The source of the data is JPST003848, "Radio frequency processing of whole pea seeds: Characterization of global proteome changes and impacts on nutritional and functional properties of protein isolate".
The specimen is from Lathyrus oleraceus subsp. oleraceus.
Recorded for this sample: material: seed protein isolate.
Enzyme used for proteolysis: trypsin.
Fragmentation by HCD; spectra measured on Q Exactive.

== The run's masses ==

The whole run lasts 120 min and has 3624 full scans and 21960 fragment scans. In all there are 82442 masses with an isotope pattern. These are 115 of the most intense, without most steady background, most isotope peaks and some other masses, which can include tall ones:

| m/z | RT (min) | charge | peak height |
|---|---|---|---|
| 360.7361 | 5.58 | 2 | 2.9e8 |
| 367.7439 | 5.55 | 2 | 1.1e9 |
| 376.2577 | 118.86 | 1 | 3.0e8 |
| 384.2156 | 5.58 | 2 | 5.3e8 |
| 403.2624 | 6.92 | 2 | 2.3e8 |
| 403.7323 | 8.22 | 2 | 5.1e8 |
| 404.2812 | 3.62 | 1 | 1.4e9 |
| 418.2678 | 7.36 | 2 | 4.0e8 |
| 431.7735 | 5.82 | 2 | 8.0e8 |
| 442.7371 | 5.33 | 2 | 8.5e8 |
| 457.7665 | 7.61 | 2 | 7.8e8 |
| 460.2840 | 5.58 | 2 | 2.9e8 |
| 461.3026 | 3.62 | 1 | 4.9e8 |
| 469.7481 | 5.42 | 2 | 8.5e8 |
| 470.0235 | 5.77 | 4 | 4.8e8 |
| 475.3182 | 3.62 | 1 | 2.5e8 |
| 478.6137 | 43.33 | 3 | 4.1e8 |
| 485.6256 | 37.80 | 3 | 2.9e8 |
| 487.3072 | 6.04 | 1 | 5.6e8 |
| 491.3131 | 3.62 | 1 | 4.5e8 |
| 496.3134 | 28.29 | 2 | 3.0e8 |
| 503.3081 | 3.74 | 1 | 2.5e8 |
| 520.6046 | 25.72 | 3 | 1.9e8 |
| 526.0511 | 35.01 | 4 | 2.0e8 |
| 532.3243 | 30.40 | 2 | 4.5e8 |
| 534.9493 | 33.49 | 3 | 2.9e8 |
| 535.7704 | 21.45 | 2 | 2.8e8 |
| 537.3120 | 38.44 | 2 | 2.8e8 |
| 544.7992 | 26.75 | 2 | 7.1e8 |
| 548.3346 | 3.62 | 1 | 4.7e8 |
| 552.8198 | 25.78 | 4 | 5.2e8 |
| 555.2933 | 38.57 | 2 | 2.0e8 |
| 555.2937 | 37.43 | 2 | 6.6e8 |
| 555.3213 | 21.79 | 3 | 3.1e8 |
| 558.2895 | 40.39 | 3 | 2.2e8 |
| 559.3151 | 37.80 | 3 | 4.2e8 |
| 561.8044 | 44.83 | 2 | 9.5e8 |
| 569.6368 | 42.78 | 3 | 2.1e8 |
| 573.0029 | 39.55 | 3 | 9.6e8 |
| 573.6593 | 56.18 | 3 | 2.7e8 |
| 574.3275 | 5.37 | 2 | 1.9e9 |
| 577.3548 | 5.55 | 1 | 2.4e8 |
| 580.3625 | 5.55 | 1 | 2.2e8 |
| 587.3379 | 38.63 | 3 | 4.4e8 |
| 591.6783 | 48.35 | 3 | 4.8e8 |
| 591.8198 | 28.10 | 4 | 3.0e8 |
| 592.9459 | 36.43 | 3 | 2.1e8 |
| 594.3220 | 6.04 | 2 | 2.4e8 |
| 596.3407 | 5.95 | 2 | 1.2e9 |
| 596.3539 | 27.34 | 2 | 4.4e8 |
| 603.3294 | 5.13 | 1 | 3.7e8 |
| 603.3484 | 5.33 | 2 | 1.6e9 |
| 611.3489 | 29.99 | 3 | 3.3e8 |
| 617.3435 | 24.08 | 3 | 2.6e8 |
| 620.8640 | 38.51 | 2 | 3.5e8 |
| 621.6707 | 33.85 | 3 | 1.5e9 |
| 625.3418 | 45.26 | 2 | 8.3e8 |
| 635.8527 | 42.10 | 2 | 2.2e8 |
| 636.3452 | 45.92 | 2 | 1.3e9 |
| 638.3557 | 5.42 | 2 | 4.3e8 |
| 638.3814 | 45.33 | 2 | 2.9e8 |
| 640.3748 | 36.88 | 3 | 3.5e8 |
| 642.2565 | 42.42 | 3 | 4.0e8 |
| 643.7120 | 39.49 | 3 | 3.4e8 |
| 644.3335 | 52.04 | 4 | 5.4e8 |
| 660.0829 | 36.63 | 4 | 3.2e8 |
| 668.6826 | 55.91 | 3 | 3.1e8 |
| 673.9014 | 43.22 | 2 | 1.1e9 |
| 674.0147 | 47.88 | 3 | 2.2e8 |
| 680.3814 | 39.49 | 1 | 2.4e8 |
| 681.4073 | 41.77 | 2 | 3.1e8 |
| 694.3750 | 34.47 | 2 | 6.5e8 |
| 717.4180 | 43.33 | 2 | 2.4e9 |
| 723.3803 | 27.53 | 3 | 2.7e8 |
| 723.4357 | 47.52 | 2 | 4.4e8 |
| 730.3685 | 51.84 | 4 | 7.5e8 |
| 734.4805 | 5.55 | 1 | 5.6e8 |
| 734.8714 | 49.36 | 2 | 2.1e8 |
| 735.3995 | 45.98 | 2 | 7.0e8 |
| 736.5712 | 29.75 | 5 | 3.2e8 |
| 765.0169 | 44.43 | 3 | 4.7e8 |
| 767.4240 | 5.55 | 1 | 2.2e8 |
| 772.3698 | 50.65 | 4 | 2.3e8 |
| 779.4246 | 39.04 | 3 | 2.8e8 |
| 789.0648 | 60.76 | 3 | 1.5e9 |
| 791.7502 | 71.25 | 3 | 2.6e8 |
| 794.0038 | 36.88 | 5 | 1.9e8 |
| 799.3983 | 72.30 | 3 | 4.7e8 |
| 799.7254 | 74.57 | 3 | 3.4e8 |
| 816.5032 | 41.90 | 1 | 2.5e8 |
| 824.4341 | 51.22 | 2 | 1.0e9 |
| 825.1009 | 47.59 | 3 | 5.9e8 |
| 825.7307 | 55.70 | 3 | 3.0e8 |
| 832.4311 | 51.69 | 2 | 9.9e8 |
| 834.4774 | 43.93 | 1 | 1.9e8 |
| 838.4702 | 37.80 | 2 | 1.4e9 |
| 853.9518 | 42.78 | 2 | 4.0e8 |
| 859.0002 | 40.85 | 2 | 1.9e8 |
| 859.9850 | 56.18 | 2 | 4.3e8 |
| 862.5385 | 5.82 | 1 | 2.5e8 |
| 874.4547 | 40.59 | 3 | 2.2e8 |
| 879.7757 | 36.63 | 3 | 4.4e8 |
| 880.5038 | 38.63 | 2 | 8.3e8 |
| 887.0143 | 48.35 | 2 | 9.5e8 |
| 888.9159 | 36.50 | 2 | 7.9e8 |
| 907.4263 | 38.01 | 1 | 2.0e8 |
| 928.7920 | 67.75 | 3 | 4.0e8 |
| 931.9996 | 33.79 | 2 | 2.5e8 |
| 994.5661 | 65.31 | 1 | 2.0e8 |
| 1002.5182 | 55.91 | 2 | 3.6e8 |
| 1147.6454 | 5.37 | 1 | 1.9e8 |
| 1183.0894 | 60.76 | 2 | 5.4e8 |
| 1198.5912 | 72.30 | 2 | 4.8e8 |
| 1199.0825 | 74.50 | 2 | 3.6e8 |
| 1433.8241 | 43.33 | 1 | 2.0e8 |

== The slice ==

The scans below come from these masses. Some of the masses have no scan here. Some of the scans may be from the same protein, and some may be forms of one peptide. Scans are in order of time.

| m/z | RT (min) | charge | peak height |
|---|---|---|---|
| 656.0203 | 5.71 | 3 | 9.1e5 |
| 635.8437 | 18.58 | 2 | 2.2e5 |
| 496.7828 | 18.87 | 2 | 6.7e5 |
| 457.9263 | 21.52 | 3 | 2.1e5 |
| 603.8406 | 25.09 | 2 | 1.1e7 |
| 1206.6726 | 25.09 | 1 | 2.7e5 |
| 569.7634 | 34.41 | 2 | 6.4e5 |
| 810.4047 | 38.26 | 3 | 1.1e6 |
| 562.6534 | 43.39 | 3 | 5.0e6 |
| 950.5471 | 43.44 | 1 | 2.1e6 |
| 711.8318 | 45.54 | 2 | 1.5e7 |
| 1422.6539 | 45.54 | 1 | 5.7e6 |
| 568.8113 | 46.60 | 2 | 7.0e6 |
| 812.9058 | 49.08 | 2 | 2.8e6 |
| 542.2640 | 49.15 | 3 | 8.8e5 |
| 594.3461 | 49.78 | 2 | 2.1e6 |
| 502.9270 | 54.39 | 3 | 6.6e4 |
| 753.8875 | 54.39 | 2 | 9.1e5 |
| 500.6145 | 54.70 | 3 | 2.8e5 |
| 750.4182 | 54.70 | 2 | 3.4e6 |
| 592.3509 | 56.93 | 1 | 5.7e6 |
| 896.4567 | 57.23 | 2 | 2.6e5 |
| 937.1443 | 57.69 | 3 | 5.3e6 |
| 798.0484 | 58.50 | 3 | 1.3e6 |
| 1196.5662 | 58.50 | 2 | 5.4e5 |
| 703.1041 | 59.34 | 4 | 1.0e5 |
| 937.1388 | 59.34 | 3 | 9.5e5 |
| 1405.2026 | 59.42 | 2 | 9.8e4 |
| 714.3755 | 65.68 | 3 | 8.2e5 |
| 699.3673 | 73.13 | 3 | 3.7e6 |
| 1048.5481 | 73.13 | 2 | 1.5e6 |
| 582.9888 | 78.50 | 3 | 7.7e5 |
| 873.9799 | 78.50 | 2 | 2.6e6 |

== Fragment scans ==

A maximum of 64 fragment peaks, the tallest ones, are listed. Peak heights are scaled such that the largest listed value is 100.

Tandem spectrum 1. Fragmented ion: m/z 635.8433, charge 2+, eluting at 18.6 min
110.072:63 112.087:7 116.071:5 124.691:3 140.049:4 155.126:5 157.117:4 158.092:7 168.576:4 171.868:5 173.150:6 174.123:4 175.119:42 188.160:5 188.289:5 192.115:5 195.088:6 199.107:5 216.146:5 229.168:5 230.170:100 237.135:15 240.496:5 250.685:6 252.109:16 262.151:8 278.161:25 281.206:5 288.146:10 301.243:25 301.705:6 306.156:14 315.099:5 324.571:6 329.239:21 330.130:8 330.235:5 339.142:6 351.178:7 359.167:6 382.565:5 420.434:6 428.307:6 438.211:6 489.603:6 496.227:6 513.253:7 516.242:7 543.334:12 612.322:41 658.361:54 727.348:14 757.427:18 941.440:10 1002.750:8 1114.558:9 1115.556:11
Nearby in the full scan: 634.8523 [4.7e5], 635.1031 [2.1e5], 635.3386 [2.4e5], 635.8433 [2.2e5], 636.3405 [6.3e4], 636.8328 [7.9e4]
Leading candidate: [TMT6plex]-VVDDVHNSR with an M+1 precursor
Reliability: near certain, 99%
Next best: -
From: Uncharacterized protein (KIW84_032929, A0A9D4XYV0)
Ion assignments:
* 110.072 = imm(H)
* 112.087 = imm(R-17)
* 158.092 = y(1)-17
* 175.119 = y(1)
* 230.170 = whole tag
* 237.135 = VH internal
* 252.109 = HN internal
* 262.151 = y(2)
* 301.243 = a(1)
* 329.239 = b(1)
* 330.130 = VDD internal
* 339.142 = HNS internal
* 351.178 = VHN internal
* 359.167 = y(3)-17
* 428.307 = b(2)
* 438.211 = VHNS internal
* 496.227 = y(4)-17
* 513.253 = y(4)
* 543.334 = b(3)
* 612.322 = y(5)
* 658.361 = b(4)
* 727.348 = y(6)
* 757.427 = b(5)
* 941.440 = y(8)

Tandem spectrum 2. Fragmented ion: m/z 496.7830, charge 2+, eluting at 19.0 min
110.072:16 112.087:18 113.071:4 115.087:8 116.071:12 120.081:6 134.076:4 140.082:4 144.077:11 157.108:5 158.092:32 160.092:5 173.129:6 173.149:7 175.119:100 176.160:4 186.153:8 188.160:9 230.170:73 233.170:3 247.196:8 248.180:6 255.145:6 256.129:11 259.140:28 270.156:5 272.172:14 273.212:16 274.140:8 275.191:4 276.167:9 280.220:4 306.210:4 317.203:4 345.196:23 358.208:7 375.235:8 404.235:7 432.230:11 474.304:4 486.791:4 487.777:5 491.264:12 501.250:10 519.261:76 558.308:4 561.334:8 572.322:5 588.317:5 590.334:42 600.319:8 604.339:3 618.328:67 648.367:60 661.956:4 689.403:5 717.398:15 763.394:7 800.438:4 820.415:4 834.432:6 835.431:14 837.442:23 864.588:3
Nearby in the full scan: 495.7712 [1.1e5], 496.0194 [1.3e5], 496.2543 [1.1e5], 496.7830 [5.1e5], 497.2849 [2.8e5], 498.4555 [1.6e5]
Leading candidate: [TMT6plex]-DSSVVTR
Reliability: near certain, 99%
Next best: -
From: Fumarylacetoacetase (KIW84_014811, A0A9D5BNZ5)
Ion assignments:
* 112.087 = imm(R-17)
* 157.108 = y(1)-18
* 158.092 = y(1)-17
* 175.119 = y(1)
* 230.170 = whole tag
* 256.129 = SSV-18 internal
* 259.140 = y(2)-17
* 274.140 = SSV internal
* 276.167 = y(2)
* 317.203 = a(1)
* 345.196 = b(1)
* 358.208 = y(3)-17
* 375.235 = y(3)
* 404.235 = a(2)
* 432.230 = b(2)
* 474.304 = y(4)
* 487.777 = p-18(2+)
* 491.264 = a(3)
* 501.250 = b(3)-18
* 519.261 = b(3)
* 561.334 = y(5)
* 590.334 = a(4)
* 600.319 = b(4)-18
* 618.328 = b(4)
* 648.367 = y(6)
* 689.403 = a(5)
* 717.398 = b(5)
* 800.438 = b(6)-18

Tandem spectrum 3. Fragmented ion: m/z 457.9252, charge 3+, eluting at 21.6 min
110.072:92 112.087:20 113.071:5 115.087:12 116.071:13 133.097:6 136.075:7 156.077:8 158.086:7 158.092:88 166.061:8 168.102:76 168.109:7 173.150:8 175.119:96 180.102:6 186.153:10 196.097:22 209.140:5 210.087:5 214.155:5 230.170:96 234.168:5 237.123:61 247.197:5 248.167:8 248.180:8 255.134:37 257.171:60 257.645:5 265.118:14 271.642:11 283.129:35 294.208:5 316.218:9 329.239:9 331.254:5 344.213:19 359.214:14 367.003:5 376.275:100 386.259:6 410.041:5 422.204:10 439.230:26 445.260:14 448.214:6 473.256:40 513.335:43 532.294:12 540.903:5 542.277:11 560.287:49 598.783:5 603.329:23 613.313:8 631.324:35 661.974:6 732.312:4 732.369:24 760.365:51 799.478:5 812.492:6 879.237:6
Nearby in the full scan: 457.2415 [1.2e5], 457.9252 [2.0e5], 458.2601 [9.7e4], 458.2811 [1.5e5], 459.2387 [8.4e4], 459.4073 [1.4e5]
Leading candidate: [TMT6plex]-NESAEVHK[TMT6plex]
Reliability: very likely, 95%
Next best: -
From: SEC12-like protein 2 (KIW84_073316, A0A9D4ZWG0)
Ion assignments:
* 110.072 = imm(H)
* 230.170 = whole tag
* 257.171 = y(2)(2+)
* 316.218 = a(1)
* 344.213 = b(1)
* 376.275 = y(1)
* 445.260 = a(2)
* 473.256 = b(2)
* 513.335 = y(2)
* 532.294 = a(3)
* 542.277 = b(3)-18
* 560.287 = b(3)
* 603.329 = a(4)
* 613.313 = b(4)-18
* 631.324 = b(4)
* 732.369 = a(5)
* 760.365 = b(5)

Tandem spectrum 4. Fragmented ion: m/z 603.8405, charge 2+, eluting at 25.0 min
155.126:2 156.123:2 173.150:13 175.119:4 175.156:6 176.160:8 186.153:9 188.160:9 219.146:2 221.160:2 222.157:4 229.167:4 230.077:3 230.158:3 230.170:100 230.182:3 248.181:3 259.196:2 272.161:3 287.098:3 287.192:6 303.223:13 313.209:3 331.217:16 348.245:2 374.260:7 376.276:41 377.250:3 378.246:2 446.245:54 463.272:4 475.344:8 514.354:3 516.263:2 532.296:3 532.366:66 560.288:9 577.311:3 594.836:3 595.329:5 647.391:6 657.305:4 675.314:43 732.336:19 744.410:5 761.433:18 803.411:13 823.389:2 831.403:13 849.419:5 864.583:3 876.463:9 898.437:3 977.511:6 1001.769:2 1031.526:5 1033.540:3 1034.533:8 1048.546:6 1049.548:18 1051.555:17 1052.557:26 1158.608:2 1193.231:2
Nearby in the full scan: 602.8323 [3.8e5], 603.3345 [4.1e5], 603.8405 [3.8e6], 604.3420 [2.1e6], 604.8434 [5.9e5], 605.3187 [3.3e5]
Leading candidate: [TMT6plex]-TDNN[Deamidated]GVK[TMT6plex]
Reliability: near certain, 99%
Next best: -
From: Outer envelope pore protein 16-2, chloroplastic (KIW84_014402, A0A9D5GZ63)
Ion assignments:
* 230.077 = DN internal
* 230.170 = whole tag
* 287.098 = NN[Deamidated]G internal
* 303.223 = a(1)
* 331.217 = b(1)
* 376.276 = y(1)
* 446.245 = b(2)
* 475.344 = y(2)
* 514.354 = y(3)-18
* 532.296 = a(3)
* 532.366 = y(3)
* 560.288 = b(3)
* 594.836 = p-18(2+)
* 595.329 = p-17(2+)
* 647.391 = y(4)
* 657.305 = b(4)-18
* 675.314 = b(4)
* 732.336 = b(5)
* 744.410 = y(5)-17
* 761.433 = y(5)
* 803.411 = a(6)
* 831.403 = b(6)
* 876.463 = y(6)

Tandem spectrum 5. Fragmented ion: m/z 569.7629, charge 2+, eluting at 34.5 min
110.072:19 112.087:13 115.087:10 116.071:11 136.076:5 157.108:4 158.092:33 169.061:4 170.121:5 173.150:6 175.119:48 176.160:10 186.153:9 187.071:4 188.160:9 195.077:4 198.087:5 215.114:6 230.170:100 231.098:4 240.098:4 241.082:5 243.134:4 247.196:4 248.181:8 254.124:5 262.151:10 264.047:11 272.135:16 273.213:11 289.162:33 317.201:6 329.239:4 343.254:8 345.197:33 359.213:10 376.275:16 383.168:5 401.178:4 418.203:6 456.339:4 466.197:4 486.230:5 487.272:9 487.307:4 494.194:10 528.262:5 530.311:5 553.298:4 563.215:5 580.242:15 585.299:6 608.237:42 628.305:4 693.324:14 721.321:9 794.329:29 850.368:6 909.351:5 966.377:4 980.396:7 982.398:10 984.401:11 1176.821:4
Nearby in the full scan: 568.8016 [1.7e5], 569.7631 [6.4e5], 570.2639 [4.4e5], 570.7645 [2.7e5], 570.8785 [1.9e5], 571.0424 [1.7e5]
Leading candidate: [+229.1629]-DC[+45.9877]NIEGGR
Reliability: very likely, 90%
Next best: -
From: Uncharacterized protein (KIW84_043047, A0A9D4XEL4)
Ion assignments:
* 112.087 = imm(R-17)
* 157.108 = y(1)-18
* 158.092 = y(1)-17
* 169.061 = EG-18 internal
* 175.119 = y(1)
* 187.071 = EG internal
* 215.114 = y(2)-17
* 230.170 = whole tag
* 243.134 = IE internal
* 264.047 = C[+45.9877]N internal
* 272.135 = y(3)-17
* 289.162 = y(3)
* 317.201 = a(1)
* 345.197 = b(1)
* 401.178 = y(4)-17
* 418.203 = y(4)
* 466.197 = a(2)
* 494.194 = b(2)
* 580.242 = a(3)
* 608.237 = b(3)
* 628.305 = y(6)-17
* 693.324 = a(4)
* 721.321 = b(4)
* 794.329 = y(7)
* 850.368 = b(5)

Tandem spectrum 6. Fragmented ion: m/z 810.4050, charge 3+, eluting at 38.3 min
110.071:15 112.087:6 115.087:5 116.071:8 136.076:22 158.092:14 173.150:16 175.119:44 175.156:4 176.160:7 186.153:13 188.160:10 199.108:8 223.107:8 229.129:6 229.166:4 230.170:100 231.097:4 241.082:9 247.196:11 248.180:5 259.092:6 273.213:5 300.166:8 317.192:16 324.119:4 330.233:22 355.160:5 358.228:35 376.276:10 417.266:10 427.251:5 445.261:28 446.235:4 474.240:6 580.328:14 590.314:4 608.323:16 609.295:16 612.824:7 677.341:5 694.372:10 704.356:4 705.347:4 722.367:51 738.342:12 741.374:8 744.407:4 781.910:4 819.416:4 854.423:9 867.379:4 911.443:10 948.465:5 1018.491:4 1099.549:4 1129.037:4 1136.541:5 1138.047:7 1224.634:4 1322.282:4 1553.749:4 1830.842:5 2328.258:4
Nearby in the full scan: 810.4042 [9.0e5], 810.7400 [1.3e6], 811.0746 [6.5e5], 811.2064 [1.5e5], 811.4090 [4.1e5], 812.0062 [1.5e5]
Leading candidate: [TMT6plex]-QSYNPEQEK[TMT6plex]EEYEAAR
Reliability: near certain, 99%
Next best: -
From: Alpha-glucan water dikinase 1 (KIW84_043385, A0A9D4XFA3)
Ion assignments:
* 112.087 = imm(R-17)
* 136.076 = imm(Y)
* 158.092 = y(1)-17
* 175.119 = y(1)
* 229.129 = y(2)-17
* 230.170 = whole tag
* 231.097 = EE-28 internal
* 241.082 = EE-18 internal
* 259.092 = EE internal
* 300.166 = y(3)-17
* 317.192 = y(3)
* 330.233 = a(1)
* 355.160 = PEQ internal
* 358.228 = b(1)
* 417.266 = a(2)
* 427.251 = b(2)-18
* 445.261 = b(2)
* 446.235 = y(4)
* 580.328 = a(3)
* 590.314 = b(3)-18
* 608.323 = b(3)
* 609.295 = y(5)
* 612.824 = y(8)(2+)
* 677.341 = y(9)(2+)
* 694.372 = a(4)
* 704.356 = b(4)-18
* 705.347 = b(4)-17
* 722.367 = b(4)
* 738.342 = y(6)
* 741.374 = y(10)(2+)
* 744.407 = EQEK[TMT6plex] internal
* 781.910 = b(9)(2+)
* 819.416 = b(5)
* 854.423 = y(12)(2+)
* 867.379 = y(7)
* 911.443 = y(13)(2+)
* 948.465 = b(6)
* 1224.634 = y(8)

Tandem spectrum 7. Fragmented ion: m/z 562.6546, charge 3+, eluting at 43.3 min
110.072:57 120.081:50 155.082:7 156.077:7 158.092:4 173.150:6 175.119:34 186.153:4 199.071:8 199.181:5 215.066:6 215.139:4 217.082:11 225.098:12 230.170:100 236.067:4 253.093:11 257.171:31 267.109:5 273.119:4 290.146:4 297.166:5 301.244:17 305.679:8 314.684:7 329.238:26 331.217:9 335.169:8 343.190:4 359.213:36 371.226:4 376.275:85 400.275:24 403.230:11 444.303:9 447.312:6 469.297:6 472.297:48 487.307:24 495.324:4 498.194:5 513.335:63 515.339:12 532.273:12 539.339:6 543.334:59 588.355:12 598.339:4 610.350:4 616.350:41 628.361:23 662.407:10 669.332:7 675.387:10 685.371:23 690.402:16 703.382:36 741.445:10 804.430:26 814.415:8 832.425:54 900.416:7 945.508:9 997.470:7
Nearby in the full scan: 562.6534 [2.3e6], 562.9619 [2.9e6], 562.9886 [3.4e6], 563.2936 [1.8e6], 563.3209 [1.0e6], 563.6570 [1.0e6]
Leading candidate: [TMT6plex]-VASESELLDHK[TMT6plex]
Reliability: near certain, 99%
Next best: -
From: Serpin domain-containing protein (KIW84_051541, A0A9D4WMC9)
Ion assignments:
* 110.072 = imm(H)
* 199.071 = SE-18 internal
* 217.082 = SE internal
* 225.098 = DH-28 internal
* 230.170 = whole tag
* 253.093 = DH internal
* 257.171 = y(2)(2+)
* 301.244 = a(1)
* 305.679 = y(3)-18(2+)
* 314.684 = y(3)(2+)
* 329.238 = b(1)
* 371.226 = y(4)(2+)
* 376.275 = y(1)
* 400.275 = b(2)
* 469.297 = b(3)-18
* 487.307 = b(3)
* 495.324 = y(2)-18
* 513.335 = y(2)
* 588.355 = a(4)
* 598.339 = b(4)-18
* 610.350 = y(3)-18
* 616.350 = b(4)
* 628.361 = y(3)
* 675.387 = a(5)
* 685.371 = b(5)-18
* 703.382 = b(5)
* 741.445 = y(4)
* 804.430 = a(6)
* 814.415 = b(6)-18
* 832.425 = b(6)
* 945.508 = b(7)
Likely also present: [TMT6plex]-ELAFPGSSHEIDR, charge 3, m/z 562.96; its peaks: y(1) 175.119, y(2) 290.146, y(3) 403.230, b(2) 472.297, y(4) 532.273, b(3) 543.334, y(5) 669.332, b(4) 690.402, y(8) 900.416, y(9) 997.470

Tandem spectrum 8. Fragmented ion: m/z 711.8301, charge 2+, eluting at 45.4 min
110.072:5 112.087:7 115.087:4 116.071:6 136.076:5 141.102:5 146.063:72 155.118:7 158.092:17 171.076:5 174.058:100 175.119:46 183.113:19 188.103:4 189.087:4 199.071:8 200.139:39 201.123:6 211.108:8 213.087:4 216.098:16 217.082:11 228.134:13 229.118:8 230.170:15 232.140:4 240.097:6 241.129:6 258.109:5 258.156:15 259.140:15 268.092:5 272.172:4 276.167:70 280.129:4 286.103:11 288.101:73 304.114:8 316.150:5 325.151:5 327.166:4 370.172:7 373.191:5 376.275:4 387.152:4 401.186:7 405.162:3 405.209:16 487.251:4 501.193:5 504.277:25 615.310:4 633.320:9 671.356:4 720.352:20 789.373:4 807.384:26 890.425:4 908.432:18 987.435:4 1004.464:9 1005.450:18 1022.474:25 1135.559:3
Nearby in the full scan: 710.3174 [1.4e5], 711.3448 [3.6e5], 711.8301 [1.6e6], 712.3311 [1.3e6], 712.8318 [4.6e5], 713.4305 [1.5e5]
Leading candidate: [Acetyl]-MNLNTSSEVETR
Reliability: near certain, 99%
Next best: -
From: Outer envelope pore protein 16-2, chloroplastic (KIW84_014402, A0A9D5GZ63)
Ion assignments:
* 112.087 = imm(R-17)
* 146.063 = a(1)
* 158.092 = y(1)-17
* 171.076 = TS-18 internal
* 174.058 = b(1)
* 175.119 = y(1)
* 188.103 = NT-28 internal
* 189.087 = TS internal
* 199.071 = SE-18 internal
* 200.139 = NL-28 internal
* 201.123 = EV-28 internal
* 211.108 = EV-18 internal
* 216.098 = NT internal
* 217.082 = SE internal
* 228.134 = NL internal
* 229.118 = EV internal
* 258.156 = y(2)-18
* 259.140 = y(2)-17
* 276.167 = y(2)
* 286.103 = SSE-18 internal
* 288.101 = b(2)
* 304.114 = SSE internal
* 316.150 = SEV internal
* 373.191 = a(3)
* 401.186 = b(3)
* 405.162 = TSSE internal
* 405.209 = y(3)
* 487.251 = y(4)-17
* 504.277 = y(4)
* 615.310 = y(5)-18
* 633.320 = y(5)
* 720.352 = y(6)
* 789.373 = y(7)-18
* 807.384 = y(7)
* 890.425 = y(8)-18
* 908.432 = y(8)
* 1004.464 = y(9)-18
* 1005.450 = y(9)-17
* 1022.474 = y(9)
* 1135.559 = y(10)

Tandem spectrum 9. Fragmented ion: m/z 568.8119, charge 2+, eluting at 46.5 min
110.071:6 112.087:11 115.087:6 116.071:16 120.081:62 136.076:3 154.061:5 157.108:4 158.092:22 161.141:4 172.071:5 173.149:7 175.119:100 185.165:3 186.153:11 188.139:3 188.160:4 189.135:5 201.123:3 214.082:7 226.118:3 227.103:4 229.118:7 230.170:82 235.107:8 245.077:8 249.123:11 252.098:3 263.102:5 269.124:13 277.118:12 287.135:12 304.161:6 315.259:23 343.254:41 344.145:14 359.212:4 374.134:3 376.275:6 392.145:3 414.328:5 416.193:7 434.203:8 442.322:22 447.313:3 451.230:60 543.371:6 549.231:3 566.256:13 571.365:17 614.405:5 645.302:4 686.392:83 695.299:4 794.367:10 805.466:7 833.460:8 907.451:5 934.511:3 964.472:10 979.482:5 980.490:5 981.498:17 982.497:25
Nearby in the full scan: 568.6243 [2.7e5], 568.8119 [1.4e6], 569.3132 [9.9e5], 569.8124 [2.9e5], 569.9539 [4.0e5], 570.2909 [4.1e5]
Leading candidate: [TMT6plex]-LVEDFER
Reliability: near certain, 99%
Next best: -
From: Uncharacterized protein (KIW84_032929, A0A9D4XYV0)
Ion assignments:
* 112.087 = imm(R-17)
* 120.081 = imm(F)
* 157.108 = y(1)-18
* 158.092 = y(1)-17
* 175.119 = y(1)
* 201.123 = VE-28 internal
* 229.118 = VE internal
* 230.170 = whole tag
* 235.107 = DF-28 internal
* 245.077 = ED internal
* 249.123 = FE-28 internal
* 263.102 = DF internal
* 277.118 = FE internal
* 287.135 = y(2)-17
* 304.161 = y(2)
* 315.259 = a(1)
* 343.254 = b(1)
* 344.145 = VED internal
* 374.134 = EDF-18 internal
* 392.145 = EDF internal
* 414.328 = a(2)
* 434.203 = y(3)-17
* 442.322 = b(2)
* 451.230 = y(3)
* 543.371 = a(3)
* 549.231 = y(4)-17
* 566.256 = y(4)
* 571.365 = b(3)
* 686.392 = b(4)
* 695.299 = y(5)
* 794.367 = y(6)
* 805.466 = a(5)
* 833.460 = b(5)

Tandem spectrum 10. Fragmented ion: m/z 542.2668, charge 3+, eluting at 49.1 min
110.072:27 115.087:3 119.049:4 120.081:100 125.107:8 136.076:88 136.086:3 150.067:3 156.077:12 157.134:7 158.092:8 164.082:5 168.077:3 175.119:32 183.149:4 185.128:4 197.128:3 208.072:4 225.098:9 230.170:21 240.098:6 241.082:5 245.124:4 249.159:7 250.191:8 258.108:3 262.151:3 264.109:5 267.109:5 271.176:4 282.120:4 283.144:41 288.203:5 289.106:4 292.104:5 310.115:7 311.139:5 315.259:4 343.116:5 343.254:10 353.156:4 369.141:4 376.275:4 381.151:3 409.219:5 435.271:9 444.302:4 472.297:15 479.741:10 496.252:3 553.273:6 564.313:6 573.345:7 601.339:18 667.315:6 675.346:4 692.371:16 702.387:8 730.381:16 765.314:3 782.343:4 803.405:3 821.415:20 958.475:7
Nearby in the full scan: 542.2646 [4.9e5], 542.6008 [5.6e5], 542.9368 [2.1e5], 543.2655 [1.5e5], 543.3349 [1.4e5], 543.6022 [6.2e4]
Leading candidate: [TMT6plex]-LEEEIDNGSFSR
Reliability: very likely, 90%
Next best: -
From: Uncharacterized protein (KIW84_032929, A0A9D4XYV0)
Ion assignments:
* 120.081 = imm(F)
* 158.092 = y(1)-17
* 175.119 = y(1)
* 230.170 = whole tag
* 245.124 = y(2)-17
* 262.151 = y(2)
* 315.259 = a(1)
* 343.254 = b(1)
* 409.219 = y(3)
* 444.302 = a(2)
* 472.297 = b(2)
* 496.252 = y(4)
* 553.273 = y(5)
* 573.345 = a(3)
* 601.339 = b(3)
* 667.315 = y(6)
* 702.387 = a(4)
* 730.381 = b(4)
* 765.314 = y(7)-17
* 782.343 = y(7)

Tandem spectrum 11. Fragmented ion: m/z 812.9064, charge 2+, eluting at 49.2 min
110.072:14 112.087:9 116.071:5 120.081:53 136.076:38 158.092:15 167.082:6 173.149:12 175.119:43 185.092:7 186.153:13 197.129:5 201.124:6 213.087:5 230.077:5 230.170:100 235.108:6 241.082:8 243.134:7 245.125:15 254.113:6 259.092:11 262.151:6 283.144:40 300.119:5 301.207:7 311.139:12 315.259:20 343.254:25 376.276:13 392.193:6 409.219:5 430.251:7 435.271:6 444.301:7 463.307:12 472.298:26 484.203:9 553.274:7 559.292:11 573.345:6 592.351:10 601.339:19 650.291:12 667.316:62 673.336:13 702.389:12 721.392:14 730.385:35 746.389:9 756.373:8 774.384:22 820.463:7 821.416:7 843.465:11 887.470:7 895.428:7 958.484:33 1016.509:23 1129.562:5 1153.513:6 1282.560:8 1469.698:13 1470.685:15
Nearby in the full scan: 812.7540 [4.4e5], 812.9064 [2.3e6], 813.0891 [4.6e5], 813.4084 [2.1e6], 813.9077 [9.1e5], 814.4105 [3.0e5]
Same neutral mass as scan 10, in a different charge state and at about the same time. Shared peaks include scan 10's b(2), b(3), b(4), y(1), y(2), y(3), y(5) and y(6).
Leading candidate: [TMT6plex]-LEEEIDNGSFSR
Reliability: near certain, 99%
Next best: -
From: Uncharacterized protein (KIW84_032929, A0A9D4XYV0)
Ion assignments:
* 112.087 = imm(R-17)
* 120.081 = imm(F)
* 158.092 = y(1)-17
* 175.119 = y(1)
* 230.077 = DN internal
* 230.170 = whole tag
* 235.108 = SF internal
* 241.082 = EE-18 internal
* 243.134 = EI internal
* 245.125 = y(2)-17
* 259.092 = EE internal
* 262.151 = y(2)
* 315.259 = a(1)
* 343.254 = b(1)
* 392.193 = y(3)-17
* 409.219 = y(3)
* 444.301 = a(2)
* 472.298 = b(2)
* 553.274 = y(5)
* 573.345 = a(3)
* 601.339 = b(3)
* 650.291 = y(6)-17
* 667.316 = y(6)
* 702.389 = a(4)
* 730.385 = b(4)
* 843.465 = b(5)
* 895.428 = y(8)
* 1129.562 = b(8)
* 1153.513 = y(10)
* 1282.560 = y(11)

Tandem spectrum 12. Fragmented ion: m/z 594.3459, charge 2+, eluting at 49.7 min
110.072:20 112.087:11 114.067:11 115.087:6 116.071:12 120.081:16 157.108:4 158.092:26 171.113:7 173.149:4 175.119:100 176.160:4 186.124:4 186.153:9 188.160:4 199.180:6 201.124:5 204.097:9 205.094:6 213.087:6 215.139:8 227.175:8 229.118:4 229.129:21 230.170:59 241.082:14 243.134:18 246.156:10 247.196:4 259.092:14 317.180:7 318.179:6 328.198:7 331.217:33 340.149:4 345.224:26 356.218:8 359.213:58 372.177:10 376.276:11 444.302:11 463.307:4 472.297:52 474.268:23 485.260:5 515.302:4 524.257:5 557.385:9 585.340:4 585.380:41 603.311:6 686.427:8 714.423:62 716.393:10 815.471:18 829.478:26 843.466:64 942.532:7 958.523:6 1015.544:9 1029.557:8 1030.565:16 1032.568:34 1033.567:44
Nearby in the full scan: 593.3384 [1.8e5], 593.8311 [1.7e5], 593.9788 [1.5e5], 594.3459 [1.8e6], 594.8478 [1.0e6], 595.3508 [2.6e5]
Leading candidate: [TMT6plex]-ELLEEVAR
Reliability: near certain, 99%
Next best: -
From: Alpha-glucan water dikinase 1 (KIW84_043385, A0A9D4XFA3)
Ion assignments:
* 112.087 = imm(R-17)
* 157.108 = y(1)-18
* 158.092 = y(1)-17
* 171.113 = VA internal
* 175.119 = y(1)
* 199.180 = LL-28 internal
* 201.124 = EV-28 internal
* 215.139 = LE-28 internal
* 227.175 = LL internal
* 229.118 = EV internal
* 229.129 = y(2)-17
* 230.170 = whole tag
* 241.082 = EE-18 internal
* 243.134 = LE internal
* 246.156 = y(2)
* 259.092 = EE internal
* 328.198 = y(3)-17
* 331.217 = a(1)
* 345.224 = y(3)
* 356.218 = LLE internal
* 359.213 = b(1)
* 372.177 = LEE internal
* 444.302 = a(2)
* 472.297 = b(2)
* 474.268 = y(4)
* 485.260 = LLEE internal
* 557.385 = a(3)
* 585.340 = p-18(2+)
* 585.380 = b(3)
* 603.311 = y(5)
* 686.427 = a(4)
* 714.423 = b(4)
* 716.393 = y(6)
* 815.471 = a(5)
* 829.478 = y(7)
* 843.466 = b(5)
* 942.532 = b(6)

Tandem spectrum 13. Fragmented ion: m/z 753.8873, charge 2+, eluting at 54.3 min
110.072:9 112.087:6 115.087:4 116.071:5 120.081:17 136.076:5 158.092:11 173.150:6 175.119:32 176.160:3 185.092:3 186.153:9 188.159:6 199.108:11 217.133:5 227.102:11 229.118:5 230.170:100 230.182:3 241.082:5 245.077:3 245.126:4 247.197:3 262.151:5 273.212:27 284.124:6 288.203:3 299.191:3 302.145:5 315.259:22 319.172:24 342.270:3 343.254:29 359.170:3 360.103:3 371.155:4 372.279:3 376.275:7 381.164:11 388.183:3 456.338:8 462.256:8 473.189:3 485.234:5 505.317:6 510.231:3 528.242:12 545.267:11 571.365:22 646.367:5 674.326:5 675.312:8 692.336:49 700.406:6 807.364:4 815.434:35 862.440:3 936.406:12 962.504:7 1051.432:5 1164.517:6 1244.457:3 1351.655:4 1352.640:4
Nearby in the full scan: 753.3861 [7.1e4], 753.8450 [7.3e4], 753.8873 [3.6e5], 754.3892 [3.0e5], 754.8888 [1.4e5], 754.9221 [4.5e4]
Leading candidate: [TMT6plex]-ILDEDFPEGSR
Reliability: near certain, 99%
Next best: -
From: GS catalytic domain-containing protein (KIW84_062061, A0A9D4W628)
Ion assignments:
* 112.087 = imm(R-17)
* 120.081 = imm(F)
* 158.092 = y(1)-17
* 175.119 = y(1)
* 199.108 = PE-28 internal
* 227.102 = PE internal
* 229.118 = LD internal
* 230.170 = whole tag
* 245.077 = DE internal
* 245.126 = y(2)-17
* 262.151 = y(2)
* 284.124 = PEG internal
* 302.145 = y(3)-17
* 315.259 = a(1)
* 319.172 = y(3)
* 343.254 = b(1)
* 360.103 = DED internal
* 371.155 = PEGS internal
* 456.338 = b(2)
* 473.189 = LDED internal
* 528.242 = y(5)-17
* 545.267 = y(5)
* 571.365 = b(3)
* 674.326 = y(6)-18
* 675.312 = y(6)-17
* 692.336 = y(6)
* 700.406 = b(4)
* 807.364 = y(7)
* 815.434 = b(5)
* 936.406 = y(8)
* 962.504 = b(6)
* 1051.432 = y(9)
* 1164.517 = y(10)

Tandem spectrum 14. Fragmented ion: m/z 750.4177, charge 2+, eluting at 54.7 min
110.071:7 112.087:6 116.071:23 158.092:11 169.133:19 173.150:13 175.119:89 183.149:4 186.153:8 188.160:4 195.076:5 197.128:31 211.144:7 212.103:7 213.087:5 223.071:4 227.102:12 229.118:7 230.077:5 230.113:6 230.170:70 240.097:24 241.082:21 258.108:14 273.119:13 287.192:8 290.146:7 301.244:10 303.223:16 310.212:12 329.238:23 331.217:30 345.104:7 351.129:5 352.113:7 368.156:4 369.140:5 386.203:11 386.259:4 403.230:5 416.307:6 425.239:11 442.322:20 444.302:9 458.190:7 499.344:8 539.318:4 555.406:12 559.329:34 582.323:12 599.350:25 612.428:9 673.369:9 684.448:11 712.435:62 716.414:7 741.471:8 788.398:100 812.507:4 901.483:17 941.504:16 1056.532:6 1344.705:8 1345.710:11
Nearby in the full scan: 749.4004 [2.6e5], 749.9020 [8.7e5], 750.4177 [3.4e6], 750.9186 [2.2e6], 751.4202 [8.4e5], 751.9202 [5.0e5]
Leading candidate: [TMT6plex]-TIDNDIPVIDR
Reliability: near certain, 99%
Next best: -
From: ATP-dependent 6-phosphofructokinase (PFK, A0A9D4WK30)
Ion assignments:
* 112.087 = imm(R-17)
* 158.092 = y(1)-17
* 169.133 = PV-28 internal
* 175.119 = y(1)
* 183.149 = IP-28 internal
* 197.128 = PV internal
* 211.144 = IP internal
* 229.118 = ID internal
* 230.077 = DN internal
* 230.170 = whole tag
* 273.119 = y(2)-17
* 290.146 = y(2)
* 303.223 = a(1)
* 310.212 = IPV internal
* 331.217 = b(1)
* 345.104 = DND internal
* 386.203 = y(3)-17
* 403.230 = y(3)
* 416.307 = a(2)
* 425.239 = DIPV internal
* 444.302 = b(2)
* 458.190 = IDND internal
* 559.329 = b(3)
* 582.323 = y(5)-17
* 599.350 = y(5)
* 673.369 = b(4)
* 712.435 = y(6)
* 788.398 = b(5)
* 901.483 = b(6)
* 941.504 = y(8)
* 1056.532 = y(9)

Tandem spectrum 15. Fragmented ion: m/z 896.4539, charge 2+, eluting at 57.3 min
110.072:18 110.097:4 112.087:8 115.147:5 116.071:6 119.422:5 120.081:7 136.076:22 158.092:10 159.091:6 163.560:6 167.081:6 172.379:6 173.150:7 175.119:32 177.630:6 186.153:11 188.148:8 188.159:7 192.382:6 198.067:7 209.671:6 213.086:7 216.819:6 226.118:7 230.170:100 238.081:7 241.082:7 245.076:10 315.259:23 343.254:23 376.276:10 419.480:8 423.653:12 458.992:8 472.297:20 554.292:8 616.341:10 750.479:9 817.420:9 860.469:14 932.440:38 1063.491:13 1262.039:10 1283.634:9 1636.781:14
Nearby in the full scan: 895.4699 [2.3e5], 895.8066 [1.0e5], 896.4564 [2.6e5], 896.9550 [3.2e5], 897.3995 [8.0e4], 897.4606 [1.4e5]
Leading candidate: [TMT6plex]-IESEEDMLALQER
Reliability: near certain, 99%
Next best: -
From: peptidyl-tRNA hydrolase (KIW84_074054, A0A9D4VR98)
Ion assignments:
* 112.087 = imm(R-17)
* 158.092 = y(1)-17
* 175.119 = y(1)
* 230.170 = whole tag
* 315.259 = a(1)
* 343.254 = b(1)
* 472.297 = b(2)
* 616.341 = y(5)
* 817.420 = b(5)
* 860.469 = y(7)
* 932.440 = b(6)
* 1063.491 = b(7)

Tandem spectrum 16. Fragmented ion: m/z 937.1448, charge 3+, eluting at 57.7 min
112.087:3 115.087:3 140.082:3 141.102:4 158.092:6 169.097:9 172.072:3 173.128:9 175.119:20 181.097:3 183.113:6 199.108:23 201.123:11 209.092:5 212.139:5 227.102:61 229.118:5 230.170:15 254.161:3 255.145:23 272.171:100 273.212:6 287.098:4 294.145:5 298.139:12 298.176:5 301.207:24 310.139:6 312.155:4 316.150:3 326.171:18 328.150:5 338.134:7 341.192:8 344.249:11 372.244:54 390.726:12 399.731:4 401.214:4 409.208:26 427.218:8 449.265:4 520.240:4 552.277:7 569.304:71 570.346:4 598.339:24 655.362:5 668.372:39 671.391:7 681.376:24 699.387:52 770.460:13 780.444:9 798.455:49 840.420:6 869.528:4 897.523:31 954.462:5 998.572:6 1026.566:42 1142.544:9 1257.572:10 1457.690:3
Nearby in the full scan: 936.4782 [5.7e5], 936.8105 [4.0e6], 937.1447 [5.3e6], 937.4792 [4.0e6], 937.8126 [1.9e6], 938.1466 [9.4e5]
Leading candidate: [TMT6plex]-AAPETVVEPEVTVDSTNGDVPAEPR with an M+1 precursor
Reliability: near certain, 99%
Next best: -
From: Ribonuclease (KIW84_051821, A0A9D4WM19)
Ion assignments:
* 112.087 = imm(R-17)
* 141.102 = AP-28 internal
* 158.092 = y(1)-17
* 169.097 = AP internal
* 172.072 = NG internal
* 173.128 = TV-28 internal
* 175.119 = y(1)
* 183.113 = TV-18 internal
* 199.108 = PE-28 internal
* 201.123 = TV internal
* 209.092 = PE-18 internal
* 227.102 = PE internal
* 229.118 = VE internal
* 230.170 = whole tag
* 254.161 = y(2)-18
* 255.145 = y(2)-17
* 272.171 = y(2)
* 273.212 = a(1)
* 287.098 = NGD internal
* 298.139 = APE internal
* 301.207 = b(1)
* 310.139 = PET-18 internal
* 312.155 = DVP internal
* 316.150 = TVD internal
* 326.171 = VEP internal
* 328.150 = PET internal
* 344.249 = a(2)
* 372.244 = b(2)
* 401.214 = y(3)
* 427.218 = PETV internal
* 552.277 = y(5)-17
* 569.304 = y(5)
* 570.346 = a(4)
* 598.339 = b(4)
* 668.372 = y(6)
* 671.391 = a(5)
* 681.376 = b(5)-18
* 699.387 = b(5)
* 770.460 = a(6)
* 780.444 = b(6)-18
* 798.455 = b(6)
* 840.420 = y(8)
* 869.528 = a(7)
* 897.523 = b(7)
* 954.462 = y(9)
* 998.572 = a(8)
* 1026.566 = b(8)
* 1142.544 = y(11)
* 1257.572 = y(12)
* 1457.690 = y(14)

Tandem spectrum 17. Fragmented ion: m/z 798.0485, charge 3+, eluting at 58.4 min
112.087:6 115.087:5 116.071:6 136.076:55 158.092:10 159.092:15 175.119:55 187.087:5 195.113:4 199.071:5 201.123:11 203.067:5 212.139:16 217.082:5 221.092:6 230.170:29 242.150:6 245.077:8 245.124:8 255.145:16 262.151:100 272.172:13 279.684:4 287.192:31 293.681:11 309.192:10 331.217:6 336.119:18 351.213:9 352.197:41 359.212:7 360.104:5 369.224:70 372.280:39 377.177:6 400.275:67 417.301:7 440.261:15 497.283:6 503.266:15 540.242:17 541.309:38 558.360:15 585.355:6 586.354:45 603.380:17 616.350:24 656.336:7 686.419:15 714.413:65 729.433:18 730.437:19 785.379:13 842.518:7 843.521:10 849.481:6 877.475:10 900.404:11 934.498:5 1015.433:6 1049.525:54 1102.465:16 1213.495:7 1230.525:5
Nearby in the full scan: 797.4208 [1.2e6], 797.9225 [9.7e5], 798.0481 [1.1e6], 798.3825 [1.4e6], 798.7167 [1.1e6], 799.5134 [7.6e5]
Leading candidate: [TMT6plex]-GIWQYGDIQSDDEDTAPPR
Reliability: near certain, 99%
Next best: -
From: Ribonuclease (KIW84_051821, A0A9D4WM19)
Ion assignments:
* 112.087 = imm(R-17)
* 136.076 = imm(Y)
* 158.092 = y(1)-17
* 159.092 = imm(W)
* 175.119 = y(1)
* 195.113 = PP internal
* 199.071 = DT-18 internal
* 203.067 = SD internal
* 217.082 = DT internal
* 221.092 = YG internal
* 230.170 = whole tag
* 242.150 = IQ internal
* 245.077 = DE internal
* 255.145 = y(2)-17
* 262.151 = y(5)-18(2+)
* 272.172 = y(2)
* 287.192 = b(1)
* 336.119 = YGD internal
* 351.213 = y(3)-18
* 352.197 = y(3)-17
* 360.104 = DDE internal
* 369.224 = y(3)
* 372.280 = a(2)
* 400.275 = b(2)
* 440.261 = y(4)
* 541.309 = y(5)
* 558.360 = a(3)
* 586.354 = b(3)
* 656.336 = y(6)
* 686.419 = a(4)
* 714.413 = b(4)
* 785.379 = y(7)
* 849.481 = a(5)
* 877.475 = b(5)
* 900.404 = y(8)
* 934.498 = b(6)
* 1015.433 = y(9)
* 1049.525 = b(7)
* 1102.465 = y(10)
* 1213.495 = y(11)-17
* 1230.525 = y(11)

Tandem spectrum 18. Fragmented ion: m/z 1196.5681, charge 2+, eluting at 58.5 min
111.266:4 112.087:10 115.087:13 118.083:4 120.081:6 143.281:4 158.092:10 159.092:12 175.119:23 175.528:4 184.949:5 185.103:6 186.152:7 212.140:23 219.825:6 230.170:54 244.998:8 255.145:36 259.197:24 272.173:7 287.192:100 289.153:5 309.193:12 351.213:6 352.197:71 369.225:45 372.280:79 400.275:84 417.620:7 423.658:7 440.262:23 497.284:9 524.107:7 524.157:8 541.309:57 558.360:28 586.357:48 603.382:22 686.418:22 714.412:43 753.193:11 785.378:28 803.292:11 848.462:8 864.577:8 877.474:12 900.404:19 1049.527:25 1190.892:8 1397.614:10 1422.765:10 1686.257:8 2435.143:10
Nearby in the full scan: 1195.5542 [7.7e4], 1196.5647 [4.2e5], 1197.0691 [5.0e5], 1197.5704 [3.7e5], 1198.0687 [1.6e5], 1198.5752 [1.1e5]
The same neutral mass as scan 17, at another charge and at about the same time. The peaks in common include that scan's b(7), y(1), y(2), y(3), y(4), y(5), y(7) and y(8).
Leading candidate: [TMT6plex]-GIWQYGDIQSDDEDTAPPR
Reliability: near certain, 99%
Next best: -
From: Ribonuclease (KIW84_051821, A0A9D4WM19)
Ion assignments:
* 112.087 = imm(R-17)
* 158.092 = y(1)-17
* 159.092 = imm(W)
* 175.119 = y(1)
* 230.170 = whole tag
* 255.145 = y(2)-17
* 259.197 = a(1)
* 272.173 = y(2)
* 287.192 = b(1)
* 351.213 = y(3)-18
* 352.197 = y(3)-17
* 369.225 = y(3)
* 372.280 = a(2)
* 400.275 = b(2)
* 440.262 = y(4)
* 541.309 = y(5)
* 558.360 = a(3)
* 586.357 = b(3)
* 686.418 = a(4)
* 714.412 = b(4)
* 785.378 = y(7)
* 877.474 = b(5)
* 900.404 = y(8)
* 1049.527 = b(7)

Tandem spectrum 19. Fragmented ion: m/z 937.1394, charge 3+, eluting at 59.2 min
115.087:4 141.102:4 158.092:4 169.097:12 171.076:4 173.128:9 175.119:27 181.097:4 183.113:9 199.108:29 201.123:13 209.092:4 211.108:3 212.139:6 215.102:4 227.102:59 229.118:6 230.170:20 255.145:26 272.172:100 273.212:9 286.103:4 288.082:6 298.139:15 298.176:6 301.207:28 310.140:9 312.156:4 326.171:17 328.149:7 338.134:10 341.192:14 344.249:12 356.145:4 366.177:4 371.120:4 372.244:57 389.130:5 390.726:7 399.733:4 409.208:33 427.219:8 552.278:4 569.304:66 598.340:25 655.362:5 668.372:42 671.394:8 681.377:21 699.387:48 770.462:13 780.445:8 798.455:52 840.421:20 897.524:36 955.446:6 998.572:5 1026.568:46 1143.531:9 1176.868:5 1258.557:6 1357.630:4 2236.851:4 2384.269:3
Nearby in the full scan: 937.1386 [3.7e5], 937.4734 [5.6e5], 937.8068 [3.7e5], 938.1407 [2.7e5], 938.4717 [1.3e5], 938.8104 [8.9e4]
Leading candidate: [TMT6plex]-AAPETVVEPEVTVDSTN[Deamidated]GDVPAEPR
Reliability: near certain, 99%
Next best: -
From: Ribonuclease (KIW84_051821, A0A9D4WM19)
Ion assignments:
* 141.102 = AP-28 internal
* 158.092 = y(1)-17
* 169.097 = AP internal
* 173.128 = TV-28 internal
* 175.119 = y(1)
* 183.113 = TV-18 internal
* 199.108 = PE-28 internal
* 201.123 = TV internal
* 209.092 = PE-18 internal
* 211.108 = VE-18 internal
* 215.102 = VD internal
* 227.102 = PE internal
* 229.118 = VE internal
* 230.170 = whole tag
* 255.145 = y(2)-17
* 272.172 = y(2)
* 273.212 = a(1)
* 288.082 = N[Deamidated]GD internal
* 298.139 = APE internal
* 301.207 = b(1)
* 310.140 = PET-18 internal
* 312.156 = DVP internal
* 326.171 = VEP internal
* 328.149 = PET internal
* 338.134 = EPE-18 internal
* 344.249 = a(2)
* 356.145 = EPE internal
* 372.244 = b(2)
* 389.130 = TN[Deamidated]GD internal
* 427.219 = PETV internal
* 552.278 = y(5)-17
* 569.304 = y(5)
* 598.340 = b(4)
* 668.372 = y(6)
* 671.394 = a(5)
* 681.377 = b(5)-18
* 699.387 = b(5)
* 770.462 = a(6)
* 780.445 = b(6)-18
* 798.455 = b(6)
* 840.421 = y(8)
* 897.524 = b(7)
* 955.446 = y(9)
* 998.572 = a(8)
* 1026.568 = b(8)
* 1143.531 = y(11)
* 1258.557 = y(12)
* 1357.630 = y(13)

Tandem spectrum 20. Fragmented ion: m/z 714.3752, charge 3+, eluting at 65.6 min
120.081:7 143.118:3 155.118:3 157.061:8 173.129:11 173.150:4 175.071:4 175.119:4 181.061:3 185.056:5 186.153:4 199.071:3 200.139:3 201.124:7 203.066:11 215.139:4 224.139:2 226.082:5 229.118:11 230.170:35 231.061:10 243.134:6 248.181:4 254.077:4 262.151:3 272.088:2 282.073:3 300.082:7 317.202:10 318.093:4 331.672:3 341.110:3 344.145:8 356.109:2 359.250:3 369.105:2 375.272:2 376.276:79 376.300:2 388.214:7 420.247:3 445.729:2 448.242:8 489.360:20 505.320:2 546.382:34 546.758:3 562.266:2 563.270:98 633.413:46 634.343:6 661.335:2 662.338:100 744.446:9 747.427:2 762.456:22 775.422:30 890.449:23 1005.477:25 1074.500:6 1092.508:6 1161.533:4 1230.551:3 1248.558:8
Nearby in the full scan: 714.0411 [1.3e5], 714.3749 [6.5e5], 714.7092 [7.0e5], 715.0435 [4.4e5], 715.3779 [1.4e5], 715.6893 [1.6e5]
Leading candidate: [TMT6plex]-SMDVLDDSSSLESGIK[TMT6plex]
Reliability: near certain, 99%
Next best: -
From: Uncharacterized protein (KIW84_032929, A0A9D4XYV0)
Ion assignments:
* 157.061 = SS-18 internal
* 173.129 = SL-28 internal
* 175.071 = SS internal
* 185.056 = DS-18 internal
* 201.124 = SL internal
* 203.066 = DS internal
* 215.139 = LE-28 internal
* 229.118 = LD internal
* 230.170 = whole tag
* 231.061 = DD internal
* 243.134 = LE internal
* 300.082 = DDS-18 internal
* 317.202 = b(1)
* 318.093 = DDS internal
* 344.145 = LDD internal
* 359.250 = y(1)-17
* 376.276 = y(1)
* 420.247 = a(2)
* 448.242 = b(2)
* 489.360 = y(2)
* 546.382 = y(3)
* 563.270 = b(3)
* 633.413 = y(4)
* 634.343 = a(4)
* 662.338 = b(4)
* 744.446 = y(5)-18
* 747.427 = a(5)
* 762.456 = y(5)
* 775.422 = b(5)
* 890.449 = b(6)
* 1005.477 = b(7)
* 1074.500 = b(8)-18
* 1092.508 = b(8)
* 1161.533 = b(9)-18
* 1248.558 = b(10)-18

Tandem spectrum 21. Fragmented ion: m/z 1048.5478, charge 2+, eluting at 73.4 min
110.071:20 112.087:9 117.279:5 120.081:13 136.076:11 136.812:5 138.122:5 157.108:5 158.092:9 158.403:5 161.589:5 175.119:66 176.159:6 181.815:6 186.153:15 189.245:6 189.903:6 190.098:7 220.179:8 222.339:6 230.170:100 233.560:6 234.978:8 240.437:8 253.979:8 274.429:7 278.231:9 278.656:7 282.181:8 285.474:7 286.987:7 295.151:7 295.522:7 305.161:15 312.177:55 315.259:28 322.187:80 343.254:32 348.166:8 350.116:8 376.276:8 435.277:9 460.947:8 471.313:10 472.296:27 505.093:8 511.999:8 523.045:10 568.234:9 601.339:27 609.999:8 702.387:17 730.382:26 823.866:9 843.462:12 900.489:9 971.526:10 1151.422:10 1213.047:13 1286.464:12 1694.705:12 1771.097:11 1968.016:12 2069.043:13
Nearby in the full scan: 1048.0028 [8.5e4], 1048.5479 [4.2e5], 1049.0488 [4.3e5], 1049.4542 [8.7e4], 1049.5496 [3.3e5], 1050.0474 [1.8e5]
Leading candidate: [TMT6plex]-IEEELGAEAVYAGVNFR
Reliability: near certain, 99%
Next best: -
From: phosphopyruvate hydratase (KIW84_031434, A0A9D4XT24)
Ion assignments:
* 112.087 = imm(R-17)
* 120.081 = imm(F)
* 136.076 = imm(Y)
* 157.108 = y(1)-18
* 158.092 = y(1)-17
* 175.119 = y(1)
* 230.170 = whole tag
* 305.161 = y(2)-17
* 315.259 = a(1)
* 322.187 = y(2)
* 343.254 = b(1)
* 472.296 = b(2)
* 601.339 = b(3)
* 702.387 = a(4)
* 730.382 = b(4)
* 843.462 = b(5)
* 900.489 = b(6)
* 971.526 = b(7)

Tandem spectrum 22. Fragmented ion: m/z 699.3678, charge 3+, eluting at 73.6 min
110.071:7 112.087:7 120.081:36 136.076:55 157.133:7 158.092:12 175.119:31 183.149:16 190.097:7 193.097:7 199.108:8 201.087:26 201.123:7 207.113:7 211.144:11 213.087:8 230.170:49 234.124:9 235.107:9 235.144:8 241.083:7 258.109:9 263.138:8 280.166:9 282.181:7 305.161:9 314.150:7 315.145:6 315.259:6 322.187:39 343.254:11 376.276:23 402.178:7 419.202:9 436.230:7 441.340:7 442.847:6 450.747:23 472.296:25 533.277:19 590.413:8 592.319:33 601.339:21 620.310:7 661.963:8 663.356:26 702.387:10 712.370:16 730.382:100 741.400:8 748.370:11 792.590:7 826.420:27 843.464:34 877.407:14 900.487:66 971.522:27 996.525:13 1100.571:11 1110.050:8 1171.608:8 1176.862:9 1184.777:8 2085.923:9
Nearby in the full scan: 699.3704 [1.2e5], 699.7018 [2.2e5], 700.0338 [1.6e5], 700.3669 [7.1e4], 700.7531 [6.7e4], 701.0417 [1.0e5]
Same neutral mass as scan 21, at another charge and at about the same time. The peaks in common include that scan's b(2), b(3), b(4), b(5), b(6), b(7), y(1) and y(2).
Leading candidate: [TMT6plex]-IEEELGAEAVYAGVNFR
Reliability: near certain, 99%
Next best: -
From: phosphopyruvate hydratase (KIW84_031434, A0A9D4XT24)
Ion assignments:
* 112.087 = imm(R-17)
* 120.081 = imm(F)
* 136.076 = imm(Y)
* 158.092 = y(1)-17
* 175.119 = y(1)
* 201.087 = AE internal
* 207.113 = YA-28 internal
* 230.170 = whole tag
* 235.107 = YA internal
* 235.144 = VY-28 internal
* 258.109 = GAE internal
* 263.138 = VY internal
* 305.161 = y(2)-17
* 315.259 = a(1)
* 322.187 = y(2)
* 343.254 = b(1)
* 419.202 = y(3)-17
* 436.230 = y(3)
* 472.296 = b(2)
* 592.319 = y(5)
* 601.339 = b(3)
* 663.356 = y(6)
* 702.387 = a(4)
* 712.370 = b(4)-18
* 730.382 = b(4)
* 826.420 = y(7)
* 843.464 = b(5)
* 900.487 = b(6)
* 971.522 = b(7)
* 996.525 = y(9)
* 1100.571 = b(8)
* 1171.608 = b(9)

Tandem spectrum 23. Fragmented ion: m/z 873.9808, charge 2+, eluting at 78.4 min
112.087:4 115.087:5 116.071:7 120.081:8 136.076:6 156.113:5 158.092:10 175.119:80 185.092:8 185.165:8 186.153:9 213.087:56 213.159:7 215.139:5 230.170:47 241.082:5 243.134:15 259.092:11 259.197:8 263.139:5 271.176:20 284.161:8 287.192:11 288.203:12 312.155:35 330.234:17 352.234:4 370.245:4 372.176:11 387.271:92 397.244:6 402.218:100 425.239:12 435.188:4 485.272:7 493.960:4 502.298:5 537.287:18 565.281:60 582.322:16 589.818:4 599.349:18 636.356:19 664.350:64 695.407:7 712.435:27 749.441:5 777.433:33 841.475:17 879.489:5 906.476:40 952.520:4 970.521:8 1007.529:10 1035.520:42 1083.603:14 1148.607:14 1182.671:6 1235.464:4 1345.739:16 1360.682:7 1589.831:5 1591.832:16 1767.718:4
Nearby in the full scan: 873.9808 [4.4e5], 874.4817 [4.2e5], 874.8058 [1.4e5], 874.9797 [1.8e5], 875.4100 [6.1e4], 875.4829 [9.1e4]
Leading candidate: [TMT6plex]-GDYVLEELPDVLR
Reliability: near certain, 99%
Next best: -
From: Uncharacterized protein (KIW84_032929, A0A9D4XYV0)
Ion assignments:
* 112.087 = imm(R-17)
* 136.076 = imm(Y)
* 158.092 = y(1)-17
* 175.119 = y(1)
* 185.092 = PD-28 internal
* 185.165 = VL-28 internal
* 213.087 = PD internal
* 213.159 = VL internal
* 215.139 = LE-28 internal
* 230.170 = whole tag
* 241.082 = EE-18 internal
* 243.134 = LE internal
* 259.092 = EE internal
* 259.197 = a(1)
* 263.139 = YV internal
* 271.176 = y(2)-17
* 287.192 = b(1)
* 288.203 = y(2)
* 312.155 = PDV internal
* 370.245 = y(3)-17
* 372.176 = LEE internal
* 387.271 = y(3)
* 402.218 = b(2)
* 425.239 = LPDV internal
* 485.272 = y(4)-17
* 502.298 = y(4)
* 537.287 = a(3)
* 565.281 = b(3)
* 582.322 = y(5)-17
* 599.349 = y(5)
* 636.356 = a(4)
* 664.350 = b(4)
* 695.407 = y(6)-17
* 712.435 = y(6)
* 749.441 = a(5)
* 777.433 = b(5)
* 841.475 = y(7)
* 906.476 = b(6)
* 970.521 = y(8)
* 1007.529 = a(7)
* 1035.520 = b(7)
* 1083.603 = y(9)
* 1148.607 = b(8)
* 1182.671 = y(10)
* 1345.739 = y(11)
* 1360.682 = b(10)

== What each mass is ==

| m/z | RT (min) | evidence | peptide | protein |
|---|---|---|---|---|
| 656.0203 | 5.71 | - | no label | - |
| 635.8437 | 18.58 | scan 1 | [TMT6plex]-VVDDVHNSR with an M+1 precursor | Uncharacterized protein (A0A9D4XYV0) |
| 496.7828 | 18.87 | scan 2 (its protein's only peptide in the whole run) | [TMT6plex]-DSSVVTR | Fumarylacetoacetase (A0A9D5BNZ5) (rests on one peptide) |
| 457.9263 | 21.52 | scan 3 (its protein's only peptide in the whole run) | [TMT6plex]-NESAEVHK[TMT6plex] | SEC12-like protein 2 (A0A9D4ZWG0) (rests on one peptide) |
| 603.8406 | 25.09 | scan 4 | [TMT6plex]-TDNN[Deamidated]GVK[TMT6plex] | Outer envelope pore protein 16-2, chloroplastic (A0A9D5GZ63) |
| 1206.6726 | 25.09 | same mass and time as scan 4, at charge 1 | [TMT6plex]-TDNN[Deamidated]GVK[TMT6plex] | Outer envelope pore protein 16-2, chloroplastic (A0A9D5GZ63) |
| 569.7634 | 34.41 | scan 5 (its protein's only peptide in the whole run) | [+229.1629]-DC[+45.9877]NIEGGR | Uncharacterized protein (A0A9D4XEL4) (rests on one peptide) |
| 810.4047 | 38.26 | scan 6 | [TMT6plex]-QSYNPEQEK[TMT6plex]EEYEAAR | Alpha-glucan water dikinase 1 (A0A9D4XFA3) |
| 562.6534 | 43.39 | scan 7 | [TMT6plex]-VASESELLDHK[TMT6plex] | Serpin domain-containing protein (A0A9D4WMC9) |
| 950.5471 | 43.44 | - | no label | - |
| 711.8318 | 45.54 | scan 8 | [Acetyl]-MNLNTSSEVETR | Outer envelope pore protein 16-2, chloroplastic (A0A9D5GZ63) |
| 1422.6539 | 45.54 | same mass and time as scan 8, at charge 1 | [Acetyl]-MNLNTSSEVETR | Outer envelope pore protein 16-2, chloroplastic (A0A9D5GZ63) |
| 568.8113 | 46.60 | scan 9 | [TMT6plex]-LVEDFER | Uncharacterized protein (A0A9D4XYV0) |
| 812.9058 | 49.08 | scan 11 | [TMT6plex]-LEEEIDNGSFSR | Uncharacterized protein (A0A9D4XYV0) |
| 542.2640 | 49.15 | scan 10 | [TMT6plex]-LEEEIDNGSFSR | Uncharacterized protein (A0A9D4XYV0) |
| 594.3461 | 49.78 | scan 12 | [TMT6plex]-ELLEEVAR | Alpha-glucan water dikinase 1 (A0A9D4XFA3) |
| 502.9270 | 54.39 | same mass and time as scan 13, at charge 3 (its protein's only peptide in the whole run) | [TMT6plex]-ILDEDFPEGSR | GS catalytic domain-containing protein (A0A9D4W628) (rests on one peptide) |
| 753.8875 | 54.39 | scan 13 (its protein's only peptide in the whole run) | [TMT6plex]-ILDEDFPEGSR | GS catalytic domain-containing protein (A0A9D4W628) (rests on one peptide) |
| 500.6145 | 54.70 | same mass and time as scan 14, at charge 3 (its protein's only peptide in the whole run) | [TMT6plex]-TIDNDIPVIDR | PFK (rests on one peptide) |
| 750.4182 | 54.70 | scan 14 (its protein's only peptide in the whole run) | [TMT6plex]-TIDNDIPVIDR | PFK (rests on one peptide) |
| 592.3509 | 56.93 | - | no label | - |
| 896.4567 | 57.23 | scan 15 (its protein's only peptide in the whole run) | [TMT6plex]-IESEEDMLALQER | peptidyl-tRNA hydrolase (A0A9D4VR98) (rests on one peptide) |
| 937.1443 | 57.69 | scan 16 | [TMT6plex]-AAPETVVEPEVTVDSTNGDVPAEPR with an M+1 precursor | Ribonuclease (A0A9D4WM19) |
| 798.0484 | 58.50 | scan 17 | [TMT6plex]-GIWQYGDIQSDDEDTAPPR | Ribonuclease (A0A9D4WM19) |
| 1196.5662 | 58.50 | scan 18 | [TMT6plex]-GIWQYGDIQSDDEDTAPPR | Ribonuclease (A0A9D4WM19) |
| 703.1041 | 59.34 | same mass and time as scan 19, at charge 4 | [TMT6plex]-AAPETVVEPEVTVDSTN[Deamidated]GDVPAEPR | Ribonuclease (A0A9D4WM19) |
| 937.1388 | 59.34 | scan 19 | [TMT6plex]-AAPETVVEPEVTVDSTN[Deamidated]GDVPAEPR | Ribonuclease (A0A9D4WM19) |
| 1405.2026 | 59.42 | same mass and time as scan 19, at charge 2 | [TMT6plex]-AAPETVVEPEVTVDSTN[Deamidated]GDVPAEPR | Ribonuclease (A0A9D4WM19) |
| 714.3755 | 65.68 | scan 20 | [TMT6plex]-SMDVLDDSSSLESGIK[TMT6plex] | Uncharacterized protein (A0A9D4XYV0) |
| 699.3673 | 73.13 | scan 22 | [TMT6plex]-IEEELGAEAVYAGVNFR | phosphopyruvate hydratase (A0A9D4XT24) |
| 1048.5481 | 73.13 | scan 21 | [TMT6plex]-IEEELGAEAVYAGVNFR | phosphopyruvate hydratase (A0A9D4XT24) |
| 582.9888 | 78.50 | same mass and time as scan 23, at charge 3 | [TMT6plex]-GDYVLEELPDVLR | Uncharacterized protein (A0A9D4XYV0) |
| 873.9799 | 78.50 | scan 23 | [TMT6plex]-GDYVLEELPDVLR | Uncharacterized protein (A0A9D4XYV0) |

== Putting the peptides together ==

- Scans 1, 9, 10, 11, 20 and 23: 5 peptides of Uncharacterized protein (KIW84_032929, A0A9D4XYV0). These scans cover residues 30-36, 65-76, 380-392, 430-445 and 702-710 of its 713 residues.
- Scans 4 and 8: 2 peptides of Outer envelope pore protein 16-2, chloroplastic (KIW84_014402, A0A9D5GZ63). These scans cover residues 24-35 and 90-96 of its 205 residues.
- Scans 6 and 12: 2 peptides of Alpha-glucan water dikinase 1 (KIW84_043385, A0A9D4XFA3). These scans cover residues 235-250 and 252-259 of its 1480 residues.
- Scans 16, 17, 18 and 19: 2 peptides of Ribonuclease (KIW84_051821, A0A9D4WM19). These scans cover residues 229-253 and 964-982 of its 989 residues.